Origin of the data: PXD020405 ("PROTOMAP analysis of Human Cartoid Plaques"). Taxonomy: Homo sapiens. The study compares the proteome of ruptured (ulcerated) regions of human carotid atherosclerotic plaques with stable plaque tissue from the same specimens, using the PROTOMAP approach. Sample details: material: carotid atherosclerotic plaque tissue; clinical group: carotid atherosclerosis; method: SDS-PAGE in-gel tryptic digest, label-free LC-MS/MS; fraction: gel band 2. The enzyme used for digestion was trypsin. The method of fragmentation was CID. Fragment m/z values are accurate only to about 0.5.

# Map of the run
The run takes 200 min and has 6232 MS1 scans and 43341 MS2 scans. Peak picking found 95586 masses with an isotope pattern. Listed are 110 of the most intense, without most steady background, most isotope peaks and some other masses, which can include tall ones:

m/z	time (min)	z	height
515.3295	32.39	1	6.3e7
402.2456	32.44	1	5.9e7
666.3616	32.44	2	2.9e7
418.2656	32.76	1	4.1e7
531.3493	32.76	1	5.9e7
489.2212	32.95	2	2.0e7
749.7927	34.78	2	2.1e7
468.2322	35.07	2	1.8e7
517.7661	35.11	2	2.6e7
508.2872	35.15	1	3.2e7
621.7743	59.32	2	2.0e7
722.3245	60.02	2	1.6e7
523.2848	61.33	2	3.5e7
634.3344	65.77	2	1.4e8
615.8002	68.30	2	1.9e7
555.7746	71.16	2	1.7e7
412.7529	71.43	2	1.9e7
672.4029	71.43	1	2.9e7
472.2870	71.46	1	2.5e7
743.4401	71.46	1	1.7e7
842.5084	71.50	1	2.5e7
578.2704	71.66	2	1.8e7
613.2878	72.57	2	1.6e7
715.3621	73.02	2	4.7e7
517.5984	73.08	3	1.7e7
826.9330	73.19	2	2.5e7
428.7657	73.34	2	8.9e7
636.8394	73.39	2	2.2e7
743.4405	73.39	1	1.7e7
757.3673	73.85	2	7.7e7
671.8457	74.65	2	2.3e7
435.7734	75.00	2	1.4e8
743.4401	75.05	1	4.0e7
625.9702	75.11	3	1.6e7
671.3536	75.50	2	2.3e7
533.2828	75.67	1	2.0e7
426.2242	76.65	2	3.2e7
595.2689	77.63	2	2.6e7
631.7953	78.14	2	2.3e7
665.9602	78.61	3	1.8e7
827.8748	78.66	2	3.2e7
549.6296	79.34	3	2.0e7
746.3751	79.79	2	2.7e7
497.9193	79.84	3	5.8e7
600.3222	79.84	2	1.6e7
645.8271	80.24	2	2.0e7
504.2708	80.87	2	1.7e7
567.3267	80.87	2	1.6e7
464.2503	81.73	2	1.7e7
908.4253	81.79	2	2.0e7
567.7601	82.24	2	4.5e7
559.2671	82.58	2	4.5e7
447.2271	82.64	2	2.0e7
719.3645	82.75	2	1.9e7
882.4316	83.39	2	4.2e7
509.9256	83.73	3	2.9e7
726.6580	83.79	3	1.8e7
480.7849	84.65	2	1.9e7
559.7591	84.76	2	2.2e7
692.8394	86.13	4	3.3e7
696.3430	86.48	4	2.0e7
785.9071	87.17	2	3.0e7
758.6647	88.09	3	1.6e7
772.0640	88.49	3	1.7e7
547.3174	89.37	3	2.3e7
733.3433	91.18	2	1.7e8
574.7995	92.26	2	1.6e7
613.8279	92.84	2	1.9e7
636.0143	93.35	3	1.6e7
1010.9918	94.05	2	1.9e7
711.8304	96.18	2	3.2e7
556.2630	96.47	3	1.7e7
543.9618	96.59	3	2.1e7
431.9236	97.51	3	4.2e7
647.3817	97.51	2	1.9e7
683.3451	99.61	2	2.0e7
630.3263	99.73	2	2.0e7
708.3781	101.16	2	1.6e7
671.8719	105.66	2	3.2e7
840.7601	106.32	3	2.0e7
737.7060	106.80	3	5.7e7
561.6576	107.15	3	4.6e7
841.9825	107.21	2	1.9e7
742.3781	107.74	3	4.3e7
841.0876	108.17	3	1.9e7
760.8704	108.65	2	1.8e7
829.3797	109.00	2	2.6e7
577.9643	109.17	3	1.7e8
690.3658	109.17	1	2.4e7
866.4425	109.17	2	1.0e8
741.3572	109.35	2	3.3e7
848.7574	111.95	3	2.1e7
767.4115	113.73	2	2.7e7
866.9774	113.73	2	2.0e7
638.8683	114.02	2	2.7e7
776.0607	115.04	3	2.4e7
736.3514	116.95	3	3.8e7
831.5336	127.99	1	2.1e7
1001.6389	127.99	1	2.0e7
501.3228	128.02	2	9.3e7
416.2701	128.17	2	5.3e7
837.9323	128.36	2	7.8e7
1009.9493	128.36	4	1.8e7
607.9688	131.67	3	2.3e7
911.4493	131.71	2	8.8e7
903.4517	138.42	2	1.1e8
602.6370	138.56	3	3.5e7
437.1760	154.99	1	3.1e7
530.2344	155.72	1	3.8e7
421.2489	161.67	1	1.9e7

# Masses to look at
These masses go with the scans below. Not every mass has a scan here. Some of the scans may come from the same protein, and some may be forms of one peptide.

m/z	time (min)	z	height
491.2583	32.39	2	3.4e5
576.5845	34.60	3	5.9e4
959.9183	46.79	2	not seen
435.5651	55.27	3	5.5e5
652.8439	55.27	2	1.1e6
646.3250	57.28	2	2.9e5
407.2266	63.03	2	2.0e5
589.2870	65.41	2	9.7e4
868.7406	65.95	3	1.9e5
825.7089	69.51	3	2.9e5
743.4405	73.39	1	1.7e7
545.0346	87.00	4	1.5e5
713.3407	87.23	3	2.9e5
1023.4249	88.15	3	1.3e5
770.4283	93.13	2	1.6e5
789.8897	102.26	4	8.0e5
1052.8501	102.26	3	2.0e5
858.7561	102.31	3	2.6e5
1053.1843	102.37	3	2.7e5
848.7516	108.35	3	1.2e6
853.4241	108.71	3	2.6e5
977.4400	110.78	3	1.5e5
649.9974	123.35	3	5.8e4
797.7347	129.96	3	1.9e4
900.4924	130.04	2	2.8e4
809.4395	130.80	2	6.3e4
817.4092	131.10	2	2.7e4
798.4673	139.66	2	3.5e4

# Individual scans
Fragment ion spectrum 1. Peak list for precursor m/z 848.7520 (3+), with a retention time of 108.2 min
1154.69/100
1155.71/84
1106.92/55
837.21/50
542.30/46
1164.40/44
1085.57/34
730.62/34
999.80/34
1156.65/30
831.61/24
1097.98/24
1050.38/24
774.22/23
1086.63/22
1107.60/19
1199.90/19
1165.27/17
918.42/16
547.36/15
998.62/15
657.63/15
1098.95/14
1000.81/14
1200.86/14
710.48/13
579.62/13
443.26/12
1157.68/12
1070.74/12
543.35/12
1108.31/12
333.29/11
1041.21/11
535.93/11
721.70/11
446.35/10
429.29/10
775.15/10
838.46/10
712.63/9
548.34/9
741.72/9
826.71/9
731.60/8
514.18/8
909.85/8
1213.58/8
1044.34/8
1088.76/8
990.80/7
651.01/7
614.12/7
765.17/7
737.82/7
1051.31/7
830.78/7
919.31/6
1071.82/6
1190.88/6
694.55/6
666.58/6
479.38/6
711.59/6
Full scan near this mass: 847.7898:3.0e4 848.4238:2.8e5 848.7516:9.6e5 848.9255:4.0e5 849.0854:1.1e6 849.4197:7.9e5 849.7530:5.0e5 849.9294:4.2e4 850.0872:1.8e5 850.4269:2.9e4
Interpretation: GMTRPLSTLISSSQSC[Carbamidomethyl]QYTLDAK (secure)
Protein: Apolipoprotein B-100 (APOB, P04114)
Assigned peaks: y3 333.29; b4-NH3 or y4-NH3 429.29; y4 or b4 446.35; b9^2 479.38; b10^2 535.93; y5 547.36; b11^2 579.62; b12-H2O^2 614.12; y11^2 651.01; b13-H2O^2 657.63; b13^2 666.58; y12^2 694.55; y6 710.48; y6+i 711.59; b14^2 730.62; y13^2 737.82; b15-H2O^2 765.17; b15^2 774.22; y7 838.46; b17^2 918.42; y8 998.62; b18^2 999.80; b19-H2O^2 or y19-H2O^2 1041.21; y19^2 or b19^2 1050.38; b10 1070.74; b10+i 1071.82; y9 1085.57; y9+i 1086.63; b20^2 1106.92; b21^2 1164.40; b22^2 1199.90; y10 1213.58

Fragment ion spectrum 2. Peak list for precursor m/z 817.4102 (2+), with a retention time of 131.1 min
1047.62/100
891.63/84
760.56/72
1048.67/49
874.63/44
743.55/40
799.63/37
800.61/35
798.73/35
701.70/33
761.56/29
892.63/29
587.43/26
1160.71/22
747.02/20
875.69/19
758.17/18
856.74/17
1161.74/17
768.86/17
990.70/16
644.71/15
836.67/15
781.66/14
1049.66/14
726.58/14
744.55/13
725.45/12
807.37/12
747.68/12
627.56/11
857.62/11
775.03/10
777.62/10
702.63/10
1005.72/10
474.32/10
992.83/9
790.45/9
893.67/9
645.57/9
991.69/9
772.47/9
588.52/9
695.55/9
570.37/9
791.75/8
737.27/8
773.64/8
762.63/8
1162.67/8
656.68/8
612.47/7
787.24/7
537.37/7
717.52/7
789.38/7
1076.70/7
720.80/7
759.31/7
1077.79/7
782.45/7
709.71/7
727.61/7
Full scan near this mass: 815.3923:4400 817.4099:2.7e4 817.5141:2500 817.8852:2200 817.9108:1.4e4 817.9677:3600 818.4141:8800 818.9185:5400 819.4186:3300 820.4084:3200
Interpretation: TMLQIGVMPMLN[Deamidated]ER (favoured)
Protein: Phospholipid transfer protein (PLTP, P55058), if the peptide is right
Assigned peaks: b4 474.32; b5-NH3 570.37; b5 587.43; b5+i 588.52; b6-NH3 627.56; y12^2 701.70; b7-NH3 726.58; b7-NH3+i 727.61; b7 743.55; b7+i 744.55; y6 760.56; y6+i 761.56; b8 874.63; b8+i 875.69; y7 891.63; y7+i 892.63; y8 990.70; y8+i 991.69; y9 1047.62; y9+i 1048.67; y10 1160.71; y10+i 1161.74

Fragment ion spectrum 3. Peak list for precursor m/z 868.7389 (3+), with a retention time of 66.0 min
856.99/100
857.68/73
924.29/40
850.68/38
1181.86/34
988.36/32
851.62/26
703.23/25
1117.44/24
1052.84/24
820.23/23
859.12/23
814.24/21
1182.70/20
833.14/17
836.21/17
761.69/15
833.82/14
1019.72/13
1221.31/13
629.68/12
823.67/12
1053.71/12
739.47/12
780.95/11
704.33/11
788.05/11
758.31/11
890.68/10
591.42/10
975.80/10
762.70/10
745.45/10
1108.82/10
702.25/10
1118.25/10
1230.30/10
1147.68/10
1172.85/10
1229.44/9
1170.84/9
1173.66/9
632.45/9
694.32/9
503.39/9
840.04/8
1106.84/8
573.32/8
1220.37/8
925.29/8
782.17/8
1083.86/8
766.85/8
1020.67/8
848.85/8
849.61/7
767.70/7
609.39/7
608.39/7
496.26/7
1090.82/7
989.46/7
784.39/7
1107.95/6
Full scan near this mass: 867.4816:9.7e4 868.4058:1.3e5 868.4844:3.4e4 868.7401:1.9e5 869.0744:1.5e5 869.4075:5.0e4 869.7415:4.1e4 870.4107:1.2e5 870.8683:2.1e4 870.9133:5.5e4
Interpretation: QLEEEKN[Deamidated]SLQEQQEEEEEARK (uncertain); else QLEEEKNSLQEQ[Deamidated]QEEEEEARK (outside chance); else QLEEEKNSLQ[Deamidated]EQQEEEEEARK (outside chance); else QLEEEKNSLQEQQ[Deamidated]EEEEEARK (outside chance)
Same sequence; the site is what is uncertain.
Protein: Myosin-10 (MYH10, P35580)
Assigned peaks for the leading candidate: y4 503.39; b5 or y10-H2O^2 629.68; y5 632.45; y11^2 703.23; y6 761.69; y13^2 823.67; y7 890.68; y15^2 924.29; y16^2 988.36; y8 1019.72; y8+i 1020.67; y9 1147.68; y19^2 1181.86

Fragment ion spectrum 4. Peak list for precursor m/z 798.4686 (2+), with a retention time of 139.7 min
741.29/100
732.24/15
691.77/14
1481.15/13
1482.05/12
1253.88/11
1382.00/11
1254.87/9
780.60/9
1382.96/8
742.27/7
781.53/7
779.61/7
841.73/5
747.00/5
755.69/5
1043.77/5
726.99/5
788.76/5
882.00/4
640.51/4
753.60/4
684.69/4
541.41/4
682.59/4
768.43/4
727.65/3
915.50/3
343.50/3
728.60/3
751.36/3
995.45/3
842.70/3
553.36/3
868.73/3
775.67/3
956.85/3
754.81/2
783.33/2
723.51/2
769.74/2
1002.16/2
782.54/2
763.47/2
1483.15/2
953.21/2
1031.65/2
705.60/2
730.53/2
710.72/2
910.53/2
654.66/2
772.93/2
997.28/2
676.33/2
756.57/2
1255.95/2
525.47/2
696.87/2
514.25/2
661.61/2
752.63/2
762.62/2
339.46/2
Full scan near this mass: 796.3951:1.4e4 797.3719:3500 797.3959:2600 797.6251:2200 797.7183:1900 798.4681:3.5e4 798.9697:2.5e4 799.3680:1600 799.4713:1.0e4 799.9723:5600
Interpretation: TLADLTLLDSPIKVP (secure)
Protein: Apolipoprotein B-100 (APOB, P04114)
Assigned peaks: y3 343.50; y6 640.51; y13^2 or b13^2 691.77; b7-H2O 710.72; b7 728.60; b14-H2O^2 732.24; b14^2 741.29; y7 755.69; y7+i 756.57; b8 841.73; b8+i 842.70; y8 868.73; b9 956.85; b10 1043.77; b12 1253.88; b12+i 1254.87; y13 or b13 1382.00; b14 1481.15; b14+i 1482.05

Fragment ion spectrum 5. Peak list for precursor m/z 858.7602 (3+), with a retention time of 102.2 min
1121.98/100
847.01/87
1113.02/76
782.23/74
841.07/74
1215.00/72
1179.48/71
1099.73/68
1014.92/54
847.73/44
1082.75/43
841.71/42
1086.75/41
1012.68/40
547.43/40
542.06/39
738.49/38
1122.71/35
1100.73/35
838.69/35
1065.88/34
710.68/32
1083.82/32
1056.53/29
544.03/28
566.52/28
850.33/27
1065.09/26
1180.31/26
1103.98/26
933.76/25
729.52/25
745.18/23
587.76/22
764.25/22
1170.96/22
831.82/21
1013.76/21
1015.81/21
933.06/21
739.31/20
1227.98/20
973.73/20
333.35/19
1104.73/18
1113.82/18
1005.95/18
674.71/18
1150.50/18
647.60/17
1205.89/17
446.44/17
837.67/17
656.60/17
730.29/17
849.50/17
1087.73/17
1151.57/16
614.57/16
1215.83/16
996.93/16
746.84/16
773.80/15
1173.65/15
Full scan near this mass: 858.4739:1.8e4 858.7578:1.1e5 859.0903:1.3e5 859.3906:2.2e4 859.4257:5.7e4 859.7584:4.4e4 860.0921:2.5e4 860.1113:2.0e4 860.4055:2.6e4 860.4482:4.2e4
Relative to scan 1, this peptide measures about 30.02 Da heavier. Recurring here: scan 1's y3, y5, y6 and y7. Moved by the same mass, divided by the ion's charge: that scan's b17^2 to 933.06, b18^2 to 1014.92, b20^2 to 1121.98, b21^2 to 1179.48, b22^2 to 1215.00.
Interpretation: GM[Oxidation]TRPLSTLISSSQSC[Propionamide]QYTLDAK (favoured); else GMTRP[Oxidation]LSTLISSSQSC[Propionamide]QYTLDAK (outside chance)
Same sequence; the site is what is uncertain.
Protein: Apolipoprotein B-100 (APOB, P04114)
Assigned peaks for the leading candidate: y3 333.35; y4 446.44; b10^2 544.03; y5 547.43; b11^2 587.76; y10^2 614.57; b13^2 674.71; y6 710.68; b14-H2O^2 729.52; b14^2 738.49; y13^2 745.18; b15^2 782.23; y7 838.69; b17^2 933.06; b9 973.73; y8 1012.68; y8+i 1013.76; b18^2 1014.92; b19^2 1065.09; b10 1086.75; b10+i 1087.73; y9 1099.73; y9+i 1100.73; b20^2 1121.98; b21^2 1179.48; b22-H2O^2 1205.89; b22^2 1215.00

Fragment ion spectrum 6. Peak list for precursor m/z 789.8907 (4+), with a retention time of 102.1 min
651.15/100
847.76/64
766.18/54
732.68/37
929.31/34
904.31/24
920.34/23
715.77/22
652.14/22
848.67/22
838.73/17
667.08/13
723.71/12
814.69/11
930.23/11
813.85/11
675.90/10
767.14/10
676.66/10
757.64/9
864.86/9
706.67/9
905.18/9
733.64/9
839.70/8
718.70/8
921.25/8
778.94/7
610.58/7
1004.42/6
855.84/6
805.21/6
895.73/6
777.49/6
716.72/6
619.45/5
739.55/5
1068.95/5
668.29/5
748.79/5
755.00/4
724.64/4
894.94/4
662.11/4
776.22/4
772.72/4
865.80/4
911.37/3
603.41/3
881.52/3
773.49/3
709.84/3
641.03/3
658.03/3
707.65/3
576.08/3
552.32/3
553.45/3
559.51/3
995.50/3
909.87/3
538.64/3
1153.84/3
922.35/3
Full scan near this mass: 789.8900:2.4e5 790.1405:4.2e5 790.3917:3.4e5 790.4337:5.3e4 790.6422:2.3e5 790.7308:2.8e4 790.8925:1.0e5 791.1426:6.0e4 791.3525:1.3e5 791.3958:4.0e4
Interpretation: LSGVQDGHQDISLLYTEPGAGQTHTAASFR (probable)
Protein: Collagen alpha-1(XVIII) chain (COL18A1, P39060)
Assigned peaks: y13^2 651.15; b13^2 675.90; b14^2 732.68; y15^2 766.18; b15^2 813.85; y16^2 847.76; b16^2 864.86; y17^2 or b9-H2O 904.31; b17^2 929.31

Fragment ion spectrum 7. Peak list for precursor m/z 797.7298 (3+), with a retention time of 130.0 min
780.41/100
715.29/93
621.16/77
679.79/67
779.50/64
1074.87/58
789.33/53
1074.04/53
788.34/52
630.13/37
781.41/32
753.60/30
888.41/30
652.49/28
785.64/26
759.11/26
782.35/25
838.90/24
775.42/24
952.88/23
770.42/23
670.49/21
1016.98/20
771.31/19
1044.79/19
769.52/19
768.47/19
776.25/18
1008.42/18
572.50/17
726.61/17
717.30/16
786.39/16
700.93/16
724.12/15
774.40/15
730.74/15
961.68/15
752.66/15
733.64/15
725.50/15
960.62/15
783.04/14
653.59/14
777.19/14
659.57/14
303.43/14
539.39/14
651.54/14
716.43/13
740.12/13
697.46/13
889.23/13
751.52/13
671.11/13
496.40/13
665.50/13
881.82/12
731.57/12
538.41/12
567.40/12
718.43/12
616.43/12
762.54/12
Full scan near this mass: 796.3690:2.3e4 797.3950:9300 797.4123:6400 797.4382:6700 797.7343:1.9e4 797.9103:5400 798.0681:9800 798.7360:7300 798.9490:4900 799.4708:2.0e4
Interpretation: DKDQEVLLQ[Deamidated]TFLDDASPGDKR (probable)
Protein: Apolipoprotein B-100 (APOB, P04114)
Assigned peaks: y5 572.50; b5 616.43; b6 715.29; y15^2 838.90; y16^2 888.41; y9 960.62; y18^2 1016.98; y19^2 1074.87

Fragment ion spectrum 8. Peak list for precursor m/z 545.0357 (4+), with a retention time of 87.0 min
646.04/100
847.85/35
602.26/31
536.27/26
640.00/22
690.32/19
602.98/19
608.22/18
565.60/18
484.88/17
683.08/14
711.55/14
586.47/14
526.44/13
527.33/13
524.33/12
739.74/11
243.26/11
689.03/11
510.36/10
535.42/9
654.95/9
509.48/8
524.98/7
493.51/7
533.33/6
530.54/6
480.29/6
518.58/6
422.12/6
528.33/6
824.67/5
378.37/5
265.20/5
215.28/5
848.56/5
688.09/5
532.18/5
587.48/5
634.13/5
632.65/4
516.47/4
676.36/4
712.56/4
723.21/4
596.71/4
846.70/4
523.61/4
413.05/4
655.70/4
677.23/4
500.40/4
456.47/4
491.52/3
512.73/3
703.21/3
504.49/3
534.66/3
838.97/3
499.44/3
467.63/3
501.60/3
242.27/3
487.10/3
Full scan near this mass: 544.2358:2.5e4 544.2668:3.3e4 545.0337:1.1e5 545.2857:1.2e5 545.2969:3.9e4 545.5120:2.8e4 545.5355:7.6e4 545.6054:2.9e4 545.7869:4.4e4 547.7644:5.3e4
Interpretation: LEIQSQVDSQ[Deamidated]HVGHSVLTAK (favoured); else LEIQ[Deamidated]SQVDSQHVGHSVLTAK (outside chance); else LEIQSQ[Deamidated]VDSQHVGHSVLTAK (outside chance)
Same sequence; the site is what is uncertain.
Protein: Apolipoprotein B-100 (APOB, P04114)
Assigned peaks for the leading candidate: b2 243.26; y10^2 524.98; b10^2 or y16^3 565.60; y17-H2O^3 602.26; y17^3 608.22; y18^3 646.04; y19^3 689.03; y13^2 690.32; y14^2 739.74; y16^2 847.85

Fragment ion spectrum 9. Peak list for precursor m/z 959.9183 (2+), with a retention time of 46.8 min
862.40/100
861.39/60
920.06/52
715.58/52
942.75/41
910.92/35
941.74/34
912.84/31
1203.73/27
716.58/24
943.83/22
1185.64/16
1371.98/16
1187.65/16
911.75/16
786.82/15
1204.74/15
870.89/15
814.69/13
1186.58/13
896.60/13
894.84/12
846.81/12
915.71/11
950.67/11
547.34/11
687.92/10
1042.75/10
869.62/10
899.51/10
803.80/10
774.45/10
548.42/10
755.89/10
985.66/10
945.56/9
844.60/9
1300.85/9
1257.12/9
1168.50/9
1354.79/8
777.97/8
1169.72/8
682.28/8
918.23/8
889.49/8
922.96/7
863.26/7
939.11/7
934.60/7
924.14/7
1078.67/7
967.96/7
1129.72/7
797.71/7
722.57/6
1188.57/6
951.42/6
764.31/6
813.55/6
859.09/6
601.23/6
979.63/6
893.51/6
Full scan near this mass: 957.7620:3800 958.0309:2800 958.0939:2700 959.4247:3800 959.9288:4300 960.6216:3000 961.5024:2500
Interpretation: TEDSN[Deamidated]AGNSGGNVPAPDSTK (favoured)
Protein: Golgin subfamily A member 3 (GOLGA3, Q08378), if the peptide is right
Assigned peaks: y5 547.34; y7 715.58; y7+i 716.58; y8-NH3 797.71; y8 814.69; b10 934.60; y10 985.66; y11 1042.75; y12 1129.72; b13-NH3 1187.65; b13-NH3+i 1188.57; y14 1300.85; b15-H2O or y15-NH3 1354.79; y15 1371.98

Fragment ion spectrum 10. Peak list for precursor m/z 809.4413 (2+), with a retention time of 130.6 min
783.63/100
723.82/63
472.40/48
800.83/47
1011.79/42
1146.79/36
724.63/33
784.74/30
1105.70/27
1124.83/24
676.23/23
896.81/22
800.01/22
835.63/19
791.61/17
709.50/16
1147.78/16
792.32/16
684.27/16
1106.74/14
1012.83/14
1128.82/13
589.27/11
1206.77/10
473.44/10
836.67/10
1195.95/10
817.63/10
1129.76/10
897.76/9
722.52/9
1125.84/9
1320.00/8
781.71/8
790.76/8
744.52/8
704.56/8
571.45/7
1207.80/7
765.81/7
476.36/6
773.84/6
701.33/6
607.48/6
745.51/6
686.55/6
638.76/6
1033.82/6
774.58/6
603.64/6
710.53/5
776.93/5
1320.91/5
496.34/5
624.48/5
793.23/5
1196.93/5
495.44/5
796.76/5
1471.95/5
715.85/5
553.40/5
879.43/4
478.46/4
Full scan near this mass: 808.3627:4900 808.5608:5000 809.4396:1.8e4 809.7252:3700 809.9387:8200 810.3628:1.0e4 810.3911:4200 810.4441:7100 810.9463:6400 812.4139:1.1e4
Interpretation: TSSFALN[Deamidated]LPTLPEVK (secure)
Protein: Apolipoprotein B-100 (APOB, P04114)
Assigned peaks: y4 472.40; y4+i 473.44; b5-H2O 476.36; b6 607.48; y6 686.55; b7-H2O 704.56; b7 722.52; y7 783.63; y7+i 784.74; p-H2O^2 800.83; b8-H2O 817.63; b8 835.63; b8+i 836.67; y8 896.81; y8+i 897.76; y9 1011.79; y9+i 1012.83; b10 1033.82; y10 1124.83; y10+i 1125.84; b11-H2O 1128.82; b11 1146.79; b11+i 1147.78; y11 1195.95; y11+i 1196.93; b14 1471.95

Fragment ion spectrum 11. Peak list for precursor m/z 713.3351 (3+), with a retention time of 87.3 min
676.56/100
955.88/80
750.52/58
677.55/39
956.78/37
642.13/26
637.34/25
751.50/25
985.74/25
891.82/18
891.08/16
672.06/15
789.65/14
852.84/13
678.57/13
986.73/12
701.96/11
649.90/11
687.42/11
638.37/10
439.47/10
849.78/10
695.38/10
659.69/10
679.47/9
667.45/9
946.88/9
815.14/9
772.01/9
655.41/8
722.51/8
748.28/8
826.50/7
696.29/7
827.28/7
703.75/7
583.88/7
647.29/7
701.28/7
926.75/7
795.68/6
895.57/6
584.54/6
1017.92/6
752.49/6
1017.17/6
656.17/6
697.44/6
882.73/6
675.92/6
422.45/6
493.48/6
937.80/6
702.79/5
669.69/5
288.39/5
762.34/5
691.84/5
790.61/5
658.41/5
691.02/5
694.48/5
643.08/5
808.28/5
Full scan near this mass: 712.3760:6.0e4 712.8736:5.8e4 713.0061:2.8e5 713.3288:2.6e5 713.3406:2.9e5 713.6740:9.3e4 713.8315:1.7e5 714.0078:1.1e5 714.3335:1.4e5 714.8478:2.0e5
Interpretation: N[Deamidated]LEEEENLGKGEYQESLR (outside chance); else NLEEEEN[Deamidated]LGKGEYQESLR (outside chance)
Same sequence; the site is what is uncertain.
Protein: Nestin (NES, P48681), if the peptide is right
Assigned peaks for the leading candidate: y2 288.39; y10^2 583.88; y16^3 637.34; y14^2 826.50; y15^2 891.08; y16^2 955.88

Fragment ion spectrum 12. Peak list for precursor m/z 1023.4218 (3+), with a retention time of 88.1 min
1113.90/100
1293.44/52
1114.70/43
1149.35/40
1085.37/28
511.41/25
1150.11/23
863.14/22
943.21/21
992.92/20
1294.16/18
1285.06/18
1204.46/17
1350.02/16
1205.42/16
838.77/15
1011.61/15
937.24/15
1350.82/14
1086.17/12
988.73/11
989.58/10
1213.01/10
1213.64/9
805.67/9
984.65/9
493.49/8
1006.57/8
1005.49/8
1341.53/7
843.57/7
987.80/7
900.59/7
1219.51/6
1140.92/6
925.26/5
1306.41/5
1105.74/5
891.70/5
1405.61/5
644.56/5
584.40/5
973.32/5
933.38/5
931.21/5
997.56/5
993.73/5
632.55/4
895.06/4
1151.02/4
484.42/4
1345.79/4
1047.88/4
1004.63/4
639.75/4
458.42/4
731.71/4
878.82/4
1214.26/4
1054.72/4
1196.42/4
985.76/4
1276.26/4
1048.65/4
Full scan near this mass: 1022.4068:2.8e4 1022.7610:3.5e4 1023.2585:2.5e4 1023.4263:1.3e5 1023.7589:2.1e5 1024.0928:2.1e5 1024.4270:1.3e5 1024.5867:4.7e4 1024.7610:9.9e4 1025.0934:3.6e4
Interpretation: LEQLC[Carbamidomethyl]QAGGQC[Carbamidomethyl]VDEDSSHYC[Carbamidomethyl]VC[Propionamide]PEGR (probable)
Protein: Neurogenic locus notch homolog protein 3 (NOTCH3, Q9UM47)
Assigned peaks: y4 458.42; b4 484.42; y10^2 639.75; y13^2 805.67; y14^2 863.14; b8 900.59; b10 or y18^2 1085.37; y19^2 1113.90; y20^2 1149.35; y21-NH3^2 or y21-H2O^2 1204.46; y21^2 1213.01; y22^2 1293.44; y23^2 1350.02

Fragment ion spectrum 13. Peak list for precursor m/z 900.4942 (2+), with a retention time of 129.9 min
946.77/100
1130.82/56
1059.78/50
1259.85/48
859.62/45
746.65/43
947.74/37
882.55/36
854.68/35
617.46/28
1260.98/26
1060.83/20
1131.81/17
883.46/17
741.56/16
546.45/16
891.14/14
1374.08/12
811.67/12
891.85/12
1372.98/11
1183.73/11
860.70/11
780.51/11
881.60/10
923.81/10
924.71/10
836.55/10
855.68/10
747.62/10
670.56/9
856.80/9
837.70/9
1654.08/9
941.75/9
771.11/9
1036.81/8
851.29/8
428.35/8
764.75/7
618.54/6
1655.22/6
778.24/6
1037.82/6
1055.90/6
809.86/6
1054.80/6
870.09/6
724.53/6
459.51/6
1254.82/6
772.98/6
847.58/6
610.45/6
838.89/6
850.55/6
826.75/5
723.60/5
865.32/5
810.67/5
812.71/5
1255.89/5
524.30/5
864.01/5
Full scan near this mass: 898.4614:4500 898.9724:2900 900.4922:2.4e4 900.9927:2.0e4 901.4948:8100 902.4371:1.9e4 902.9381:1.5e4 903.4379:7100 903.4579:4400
Interpretation: LEGQLEALSLEASQALK (secure)
Protein: Golgin subfamily A member 3 (GOLGA3, Q08378)
Assigned peaks: b4 428.35; y4 459.51; b5-NH3 524.30; y5 546.45; y6 617.46; y6+i 618.54; b6 670.56; b7-H2O 723.60; b7-NH3 724.53; b7 741.56; y7 746.65; y7+i 747.62; b8-H2O 836.55; b8 854.68; b8+i 855.68; y8 859.62; y8+i 860.70; p-H2O^2 891.85; b9 941.75; y9 946.77; y9+i 947.74; b10-H2O 1036.81; b10 1054.80; y10 1059.78; y10+i 1060.83; y11 1130.82; y11+i 1131.81; b11 1183.73; b12 1254.82; b12+i 1255.89; y12 1259.85; y12+i 1260.98; y13 1372.98; y13+i 1374.08; b16 1654.08; b16+i 1655.22

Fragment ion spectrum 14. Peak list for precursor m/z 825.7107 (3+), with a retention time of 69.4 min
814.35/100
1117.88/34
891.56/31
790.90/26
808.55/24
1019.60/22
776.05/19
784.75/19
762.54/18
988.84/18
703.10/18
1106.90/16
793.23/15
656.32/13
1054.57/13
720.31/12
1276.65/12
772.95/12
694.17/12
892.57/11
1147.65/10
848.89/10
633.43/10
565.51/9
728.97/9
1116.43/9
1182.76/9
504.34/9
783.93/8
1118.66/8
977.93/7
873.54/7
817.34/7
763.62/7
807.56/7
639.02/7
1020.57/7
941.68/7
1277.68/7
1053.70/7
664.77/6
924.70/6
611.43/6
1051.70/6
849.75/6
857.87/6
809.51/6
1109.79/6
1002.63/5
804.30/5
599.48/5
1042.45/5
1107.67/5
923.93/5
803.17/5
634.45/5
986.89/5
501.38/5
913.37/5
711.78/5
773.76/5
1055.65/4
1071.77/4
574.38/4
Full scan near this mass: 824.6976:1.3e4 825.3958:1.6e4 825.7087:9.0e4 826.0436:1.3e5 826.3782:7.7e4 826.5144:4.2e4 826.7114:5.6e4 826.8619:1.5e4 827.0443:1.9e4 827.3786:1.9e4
Interpretation: QLEEEKNSLQEQQEEEEEAR (secure)
Protein: Myosin-10 (MYH10, P35580)
Assigned peaks: y4 504.34; y9^2 574.38; b5-H2O 611.43; y5 633.43; y5+i 634.45; y10^2 639.02; y11-H2O^2 694.17; y11^2 703.10; b12^2 728.97; y6 762.54; y6+i 763.62; b13^2 793.23; y13^2 803.17; y7-H2O 873.54; y7 891.56; y7+i 892.57; y16^2 988.84; y8 1019.60; y8+i 1020.57; b9-NH3 1054.57; b9-NH3+i 1055.65; b9 1071.77; y18^2 1117.88; y9 1147.65; y10 1276.65; y10+i 1277.68

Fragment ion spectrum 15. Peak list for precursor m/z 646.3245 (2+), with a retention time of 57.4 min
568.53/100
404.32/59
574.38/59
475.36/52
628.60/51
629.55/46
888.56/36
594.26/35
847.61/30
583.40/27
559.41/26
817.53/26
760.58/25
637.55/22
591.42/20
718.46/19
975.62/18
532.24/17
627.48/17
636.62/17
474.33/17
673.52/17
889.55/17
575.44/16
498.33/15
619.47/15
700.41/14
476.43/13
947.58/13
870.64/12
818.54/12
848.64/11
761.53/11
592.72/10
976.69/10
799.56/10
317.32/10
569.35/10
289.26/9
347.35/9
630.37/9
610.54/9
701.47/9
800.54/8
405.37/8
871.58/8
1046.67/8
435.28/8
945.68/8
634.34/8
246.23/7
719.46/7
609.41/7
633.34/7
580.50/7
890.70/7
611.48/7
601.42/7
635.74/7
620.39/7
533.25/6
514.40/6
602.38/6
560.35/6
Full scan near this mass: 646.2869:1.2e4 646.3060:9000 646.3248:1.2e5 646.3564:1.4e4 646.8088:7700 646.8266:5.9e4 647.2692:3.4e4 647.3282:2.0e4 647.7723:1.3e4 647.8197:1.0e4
Interpretation: GVC[Carbamidomethyl]QSSVVAGTAR (secure)
Protein: Neurogenic locus notch homolog protein 3 (NOTCH3, Q9UM47)
Assigned peaks: y2 246.23; a3 289.26; b3 317.32; y3 347.35; y4 404.32; y4+i 405.37; y5 475.36; y5+i 476.43; b5-H2O 514.40; b5 532.24; b5+i 533.25; y11^2 568.53; y6 574.38; y6+i 575.44; b6-H2O 601.42; b6 619.47; b6+i 620.39; p-H2O^2 637.55; y7 673.52; b7-H2O 700.41; b7 718.46; b7+i 719.46; y8 760.58; y8+i 761.53; b8-H2O 799.56; b8 817.53; b8+i 818.54; y9 847.61; y9+i 848.64; b9 888.56; b9+i 889.55; b10 945.68; y10 975.62; y10+i 976.69; b11 1046.67

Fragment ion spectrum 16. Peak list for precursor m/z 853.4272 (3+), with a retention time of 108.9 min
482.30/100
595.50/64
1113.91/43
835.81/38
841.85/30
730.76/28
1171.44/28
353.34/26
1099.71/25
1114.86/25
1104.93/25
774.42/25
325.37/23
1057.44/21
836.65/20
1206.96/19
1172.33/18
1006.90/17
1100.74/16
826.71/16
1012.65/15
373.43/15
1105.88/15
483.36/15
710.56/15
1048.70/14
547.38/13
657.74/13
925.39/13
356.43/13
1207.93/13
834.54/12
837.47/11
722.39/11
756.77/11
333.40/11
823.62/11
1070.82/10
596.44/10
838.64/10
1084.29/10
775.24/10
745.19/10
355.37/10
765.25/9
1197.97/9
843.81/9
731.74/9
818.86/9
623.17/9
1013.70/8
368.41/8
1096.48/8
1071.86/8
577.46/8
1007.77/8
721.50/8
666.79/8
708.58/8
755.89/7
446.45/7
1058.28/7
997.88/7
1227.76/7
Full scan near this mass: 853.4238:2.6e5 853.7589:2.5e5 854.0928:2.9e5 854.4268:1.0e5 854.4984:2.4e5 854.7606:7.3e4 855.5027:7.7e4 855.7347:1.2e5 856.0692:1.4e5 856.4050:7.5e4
Relative to scan 1, the neutral mass is about 14.03 Da heavier. Shared peaks include that scan's b10, b13^2, b14^2, y3, y5 and y6. Shifted by that mass, divided by the ion's charge: that scan's b17^2 to 925.39, b18^2 to 1006.90, b20^2 to 1113.91, b21^2 to 1171.44, b22^2 to 1206.96.
Interpretation: GMTRPLSTLISSSQSC[Propionamide]QYTLDAK (probable)
Protein: Apolipoprotein B-100 (APOB, P04114)
Assigned peaks: y3 333.40; y5 547.38; b12^2 623.17; b13^2 666.79; y6 710.56; b14-H2O^2 721.50; b14^2 730.76; y13^2 745.19; b15-H2O^2 765.25; b17^2 925.39; b18-H2O^2 997.88; b18^2 1006.90; y8 1012.65; y8+i 1013.70; y19^2 or b19^2 1057.44; b10 1070.82; b10+i 1071.86; y9 1099.71; y9+i 1100.74; b20^2 1113.91; b21^2 1171.44; b22^2 1206.96; y10 1227.76

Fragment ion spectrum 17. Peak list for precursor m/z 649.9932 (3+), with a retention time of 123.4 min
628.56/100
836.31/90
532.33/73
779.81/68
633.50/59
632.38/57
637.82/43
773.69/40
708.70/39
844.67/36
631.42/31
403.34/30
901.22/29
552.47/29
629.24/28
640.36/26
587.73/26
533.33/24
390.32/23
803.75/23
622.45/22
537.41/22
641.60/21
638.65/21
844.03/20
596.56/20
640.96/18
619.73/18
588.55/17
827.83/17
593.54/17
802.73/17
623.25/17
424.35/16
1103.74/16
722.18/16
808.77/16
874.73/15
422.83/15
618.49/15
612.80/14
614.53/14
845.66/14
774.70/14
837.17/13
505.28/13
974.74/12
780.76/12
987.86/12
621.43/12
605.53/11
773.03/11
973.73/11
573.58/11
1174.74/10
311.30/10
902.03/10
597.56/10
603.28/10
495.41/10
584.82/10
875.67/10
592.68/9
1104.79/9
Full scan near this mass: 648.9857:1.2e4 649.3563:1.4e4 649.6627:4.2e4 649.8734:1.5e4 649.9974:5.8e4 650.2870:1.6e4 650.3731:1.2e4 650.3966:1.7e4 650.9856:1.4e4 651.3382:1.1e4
Interpretation: M[Oxidation]EIDLKDLEAQIEAANK picked at isotope +1 (uncertain); else M[Oxidation]EIDLKDLEAQ[Deamidated]IEAANK (uncertain); else M[Oxidation]EIDLKDLEAQIEAAN[Deamidated]K (outside chance)
Protein: Myosin-10 (MYH10, P35580)
Assigned peaks for the leading candidate: b3 390.32; y4 403.34; y8^2 422.83; b4 505.28; y5 532.33; y5+i 533.33; b9^2 552.47; b5 618.49; b12^2 708.70; y13^2 722.18; b13^2 773.03; y7 773.69; y7+i 774.70; y14^2 779.81; b14^2 808.77; y15^2 836.31; b15^2 844.03; y9 973.73; b8 974.74; b9 1103.74; b9+i 1104.79; b10 1174.74

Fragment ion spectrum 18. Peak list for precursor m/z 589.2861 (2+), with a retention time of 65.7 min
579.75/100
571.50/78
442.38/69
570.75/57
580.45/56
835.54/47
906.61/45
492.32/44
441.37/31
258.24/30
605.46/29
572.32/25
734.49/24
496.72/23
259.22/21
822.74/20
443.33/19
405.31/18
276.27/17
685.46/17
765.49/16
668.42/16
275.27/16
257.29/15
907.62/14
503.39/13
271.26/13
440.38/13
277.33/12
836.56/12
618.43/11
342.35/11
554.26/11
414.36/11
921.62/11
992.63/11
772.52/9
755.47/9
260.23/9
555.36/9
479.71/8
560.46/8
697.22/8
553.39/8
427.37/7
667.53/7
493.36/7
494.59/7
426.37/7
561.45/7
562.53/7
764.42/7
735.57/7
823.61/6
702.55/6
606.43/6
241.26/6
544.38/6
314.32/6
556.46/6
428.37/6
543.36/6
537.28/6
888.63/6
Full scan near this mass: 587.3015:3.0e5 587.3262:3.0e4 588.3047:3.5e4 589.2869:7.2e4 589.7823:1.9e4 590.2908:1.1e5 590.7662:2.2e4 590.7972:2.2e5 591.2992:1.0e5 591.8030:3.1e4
Interpretation: GNVATEISTER picked at isotope +1 (probable)
Protein: Apolipoprotein B-100 (APOB, P04114)
Assigned peaks: b3 271.26; a4 314.32; b4 342.35; y3 405.31; b5-NH3 426.37; y4 492.32; y4+i 493.36; y9^2 503.39; a6 544.38; b6-H2O 554.26; y10^2 560.46; p-H2O^2 579.75; y5 605.46; y5+i 606.43; b7-H2O 667.53; b7-NH3 668.42; b7 685.46; y6 734.49; y6+i 735.57; b8-NH3 755.47; b8 772.52; y7 835.54; y7+i 836.56; y8-H2O 888.63; y8 906.61; y8+i 907.62

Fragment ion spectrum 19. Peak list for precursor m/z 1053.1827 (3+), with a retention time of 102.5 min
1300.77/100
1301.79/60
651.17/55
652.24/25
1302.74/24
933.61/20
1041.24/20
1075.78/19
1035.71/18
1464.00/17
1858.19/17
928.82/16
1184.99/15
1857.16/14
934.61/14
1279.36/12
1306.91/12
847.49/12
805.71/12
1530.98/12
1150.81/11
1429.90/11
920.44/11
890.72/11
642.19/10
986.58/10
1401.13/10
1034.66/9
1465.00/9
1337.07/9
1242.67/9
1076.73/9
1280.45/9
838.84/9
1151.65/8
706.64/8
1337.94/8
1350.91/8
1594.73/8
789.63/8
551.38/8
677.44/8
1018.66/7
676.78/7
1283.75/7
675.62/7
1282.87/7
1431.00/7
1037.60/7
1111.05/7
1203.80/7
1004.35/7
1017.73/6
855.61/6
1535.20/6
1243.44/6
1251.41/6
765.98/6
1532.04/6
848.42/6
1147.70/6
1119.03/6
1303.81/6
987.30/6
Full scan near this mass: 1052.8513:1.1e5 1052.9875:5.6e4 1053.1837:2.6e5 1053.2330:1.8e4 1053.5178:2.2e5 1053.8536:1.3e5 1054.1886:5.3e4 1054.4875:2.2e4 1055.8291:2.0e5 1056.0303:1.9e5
Interpretation: LSGVQDGHQDISLLYTEPGAGQTHTAASFR picked at isotope +1 (favoured)
Protein: Collagen alpha-1(XVIII) chain (COL18A1, P39060), if the peptide is right
Assigned peaks: y5 551.38; y13^2 651.17; y15^2 765.98; y7 789.63; y16-H2O^2 838.84; y16^2 or y24-H2O^3 847.49; b16-H2O^2 855.61; y8 890.72; y28^3 986.58; y19^2 1004.35; y9 1018.66; b10 1037.60; y10 1075.78; y10+i 1076.73; b11 1150.81; b11+i 1151.65; b23^2 1184.99; y12 1203.80; y24^2 1279.36; y13-H2O 1282.87; y13-NH3 1283.75; y13 1300.77; y13+i 1301.79; y25^2 1337.07; b13 1350.91; y26^2 1401.13; y14 1429.90; y14+i 1431.00; b14 1464.00; b14+i 1465.00; y15 1530.98; y15+i 1532.04; b17 1857.16; b17+i 1858.19

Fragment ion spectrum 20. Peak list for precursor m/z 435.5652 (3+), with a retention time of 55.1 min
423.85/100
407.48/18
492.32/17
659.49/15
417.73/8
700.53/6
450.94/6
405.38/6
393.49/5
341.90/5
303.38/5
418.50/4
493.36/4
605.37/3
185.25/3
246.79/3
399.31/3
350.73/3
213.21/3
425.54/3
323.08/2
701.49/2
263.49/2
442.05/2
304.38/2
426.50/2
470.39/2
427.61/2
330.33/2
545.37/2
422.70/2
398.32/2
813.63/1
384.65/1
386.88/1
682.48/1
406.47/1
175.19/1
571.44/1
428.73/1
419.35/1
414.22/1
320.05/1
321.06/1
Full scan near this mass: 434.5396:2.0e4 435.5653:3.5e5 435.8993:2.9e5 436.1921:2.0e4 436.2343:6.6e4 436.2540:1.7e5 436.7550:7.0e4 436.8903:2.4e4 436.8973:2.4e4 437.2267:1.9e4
Interpretation: KGNVATEISTER (secure)
Protein: Apolipoprotein B-100 (APOB, P04114)
Assigned peaks: y4^2 246.79; y5^2 303.38; b7-H2O^2 341.90; b7^2 350.73; b4 399.31; y3 405.38; y3+i 406.47; b8^2 407.48; b9^2 450.94; y4 492.32; y4+i 493.36; y5 605.37; b7 700.53; b7+i 701.49

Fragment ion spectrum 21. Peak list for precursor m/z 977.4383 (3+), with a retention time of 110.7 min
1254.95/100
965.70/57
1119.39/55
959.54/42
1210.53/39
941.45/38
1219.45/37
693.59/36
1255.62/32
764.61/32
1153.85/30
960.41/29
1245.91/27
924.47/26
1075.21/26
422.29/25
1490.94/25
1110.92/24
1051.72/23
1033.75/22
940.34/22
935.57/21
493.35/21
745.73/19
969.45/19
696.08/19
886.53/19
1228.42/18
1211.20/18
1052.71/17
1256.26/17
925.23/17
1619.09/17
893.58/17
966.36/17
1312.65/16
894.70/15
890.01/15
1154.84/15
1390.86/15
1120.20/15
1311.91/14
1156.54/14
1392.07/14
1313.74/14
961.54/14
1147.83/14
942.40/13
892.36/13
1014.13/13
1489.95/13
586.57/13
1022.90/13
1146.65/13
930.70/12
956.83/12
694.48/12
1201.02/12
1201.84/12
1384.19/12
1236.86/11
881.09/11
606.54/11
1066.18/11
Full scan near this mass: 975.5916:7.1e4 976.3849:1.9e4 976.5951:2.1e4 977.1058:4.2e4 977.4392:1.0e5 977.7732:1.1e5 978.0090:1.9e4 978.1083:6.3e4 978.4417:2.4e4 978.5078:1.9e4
Interpretation: AAFGQGSGPIM[Oxidation]LDEVQ[Deamidated]C[Carbamidomethyl]TGTEASLADC[Carbamidomethyl]K (favoured)
Protein: Galectin-3-binding protein (LGALS3BP, Q08380), if the peptide is right
Assigned peaks: y3 422.29; y4 493.35; y5 606.54; y6 693.59; y6+i 694.48; b14^2 696.08; b15^2 745.73; y7 764.61; b17-H2O^2 881.09; b10 886.53; b17^2 890.01; y8 893.58; b11 1033.75; y10 1051.72; y10+i 1052.71; b21-H2O^2 1075.21; b22-H2O^2 1110.92; y20-H2O^2 or b22^2 1119.39; b12 1146.65; b25^2 1254.95; y12 or b26^2 1312.65; b14 1390.86; b15 1489.95; b16 1619.09

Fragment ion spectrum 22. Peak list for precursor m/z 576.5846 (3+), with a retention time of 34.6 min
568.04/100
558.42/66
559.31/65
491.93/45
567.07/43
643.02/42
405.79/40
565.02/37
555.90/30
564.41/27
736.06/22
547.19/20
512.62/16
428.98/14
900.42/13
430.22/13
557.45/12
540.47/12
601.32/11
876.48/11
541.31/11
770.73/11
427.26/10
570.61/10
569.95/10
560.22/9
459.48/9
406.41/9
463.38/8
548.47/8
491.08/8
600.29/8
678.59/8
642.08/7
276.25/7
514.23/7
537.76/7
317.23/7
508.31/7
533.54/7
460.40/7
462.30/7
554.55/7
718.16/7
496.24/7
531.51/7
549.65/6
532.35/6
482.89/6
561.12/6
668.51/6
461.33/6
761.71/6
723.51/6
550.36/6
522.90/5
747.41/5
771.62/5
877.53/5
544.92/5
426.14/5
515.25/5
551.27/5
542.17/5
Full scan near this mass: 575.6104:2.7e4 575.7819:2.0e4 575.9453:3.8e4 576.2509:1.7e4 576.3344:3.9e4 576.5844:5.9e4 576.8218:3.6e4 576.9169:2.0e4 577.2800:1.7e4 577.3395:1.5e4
Interpretation: QEDAC[Propionamide]QGDSGGPHVTR (favoured)
Protein: Coagulation factor X (F10, P00742), if the peptide is right
Assigned peaks: y2 276.25; y8^2 405.79; b4-H2O 426.14; y12^3 428.98; b8^2 459.48; y9^2 463.38; y10^2 491.93; y11^2 555.90; p-H2O^3 570.61; y12^2 643.02; y7 723.51; y14^2 736.06

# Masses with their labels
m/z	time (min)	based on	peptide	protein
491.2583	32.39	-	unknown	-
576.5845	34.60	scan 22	QEDAC[Propionamide]QGDSGGPHVTR (uncertain)	F10, if the peptide is right
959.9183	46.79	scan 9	TEDSN[Deamidated]AGNSGGNVPAPDSTK (uncertain)	GOLGA3, if the peptide is right
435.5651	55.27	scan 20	KGNVATEISTER	APOB
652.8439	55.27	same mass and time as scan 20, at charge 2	KGNVATEISTER	APOB
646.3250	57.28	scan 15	GVC[Carbamidomethyl]QSSVVAGTAR	NOTCH3
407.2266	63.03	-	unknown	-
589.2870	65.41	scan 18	GNVATEISTER picked at isotope +1	APOB
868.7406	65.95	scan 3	QLEEEKN[Deamidated]SLQEQQEEEEEARK (site uncertain)	MYH10
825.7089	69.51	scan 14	QLEEEKNSLQEQQEEEEEAR	MYH10
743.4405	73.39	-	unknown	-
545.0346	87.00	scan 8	LEIQSQVDSQ[Deamidated]HVGHSVLTAK (site uncertain)	APOB
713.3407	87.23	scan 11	N[Deamidated]LEEEENLGKGEYQESLR (only a guess)	NES, if the peptide is right
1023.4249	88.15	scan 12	LEQLC[Carbamidomethyl]QAGGQC[Carbamidomethyl]VDEDSSHYC[Carbamidomethyl]VC[Propionamide]PEGR	NOTCH3
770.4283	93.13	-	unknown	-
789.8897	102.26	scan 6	LSGVQDGHQDISLLYTEPGAGQTHTAASFR	COL18A1
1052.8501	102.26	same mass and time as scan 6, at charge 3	LSGVQDGHQDISLLYTEPGAGQTHTAASFR	COL18A1
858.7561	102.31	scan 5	GM[Oxidation]TRPLSTLISSSQSC[Propionamide]QYTLDAK (site uncertain)	APOB
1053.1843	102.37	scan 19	LSGVQDGHQDISLLYTEPGAGQTHTAASFR picked at isotope +1 (uncertain)	COL18A1, if the peptide is right
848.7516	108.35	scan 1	GMTRPLSTLISSSQSC[Carbamidomethyl]QYTLDAK	APOB
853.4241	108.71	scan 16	GMTRPLSTLISSSQSC[Propionamide]QYTLDAK	APOB
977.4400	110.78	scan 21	AAFGQGSGPIM[Oxidation]LDEVQ[Deamidated]C[Carbamidomethyl]TGTEASLADC[Carbamidomethyl]K (uncertain)	LGALS3BP, if the peptide is right
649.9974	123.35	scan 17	M[Oxidation]EIDLKDLEAQIEAANK picked at isotope +1 (modification uncertain)	MYH10
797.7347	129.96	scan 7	DKDQEVLLQ[Deamidated]TFLDDASPGDKR	APOB
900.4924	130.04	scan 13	LEGQLEALSLEASQALK	GOLGA3
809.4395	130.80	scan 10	TSSFALN[Deamidated]LPTLPEVK	APOB
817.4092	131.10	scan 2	TMLQIGVMPMLN[Deamidated]ER (uncertain)	PLTP, if the peptide is right
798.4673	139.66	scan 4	TLADLTLLDSPIKVP	APOB

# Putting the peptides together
- Scans 1, 4, 5, 7, 8, 10, 16, 18 and 20: 7 peptides of Apolipoprotein B-100 (APOB, P04114). These scans cover residues 196-207, 230-252, 538-558, 2013-2027, 2986-3005 and 3776-3790 of its 4563 residues.
- Scans 3, 14 and 17: 3 peptides of Myosin-10 (MYH10, P35580). These scans cover residues 1340-1360 and 1622-1638 of its 1976 residues.
- Scans 12 and 15: 2 peptides of Neurogenic locus notch homolog protein 3 (NOTCH3, Q9UM47). These scans cover residues 91-103 and 1051-1076 of its 2321 residues.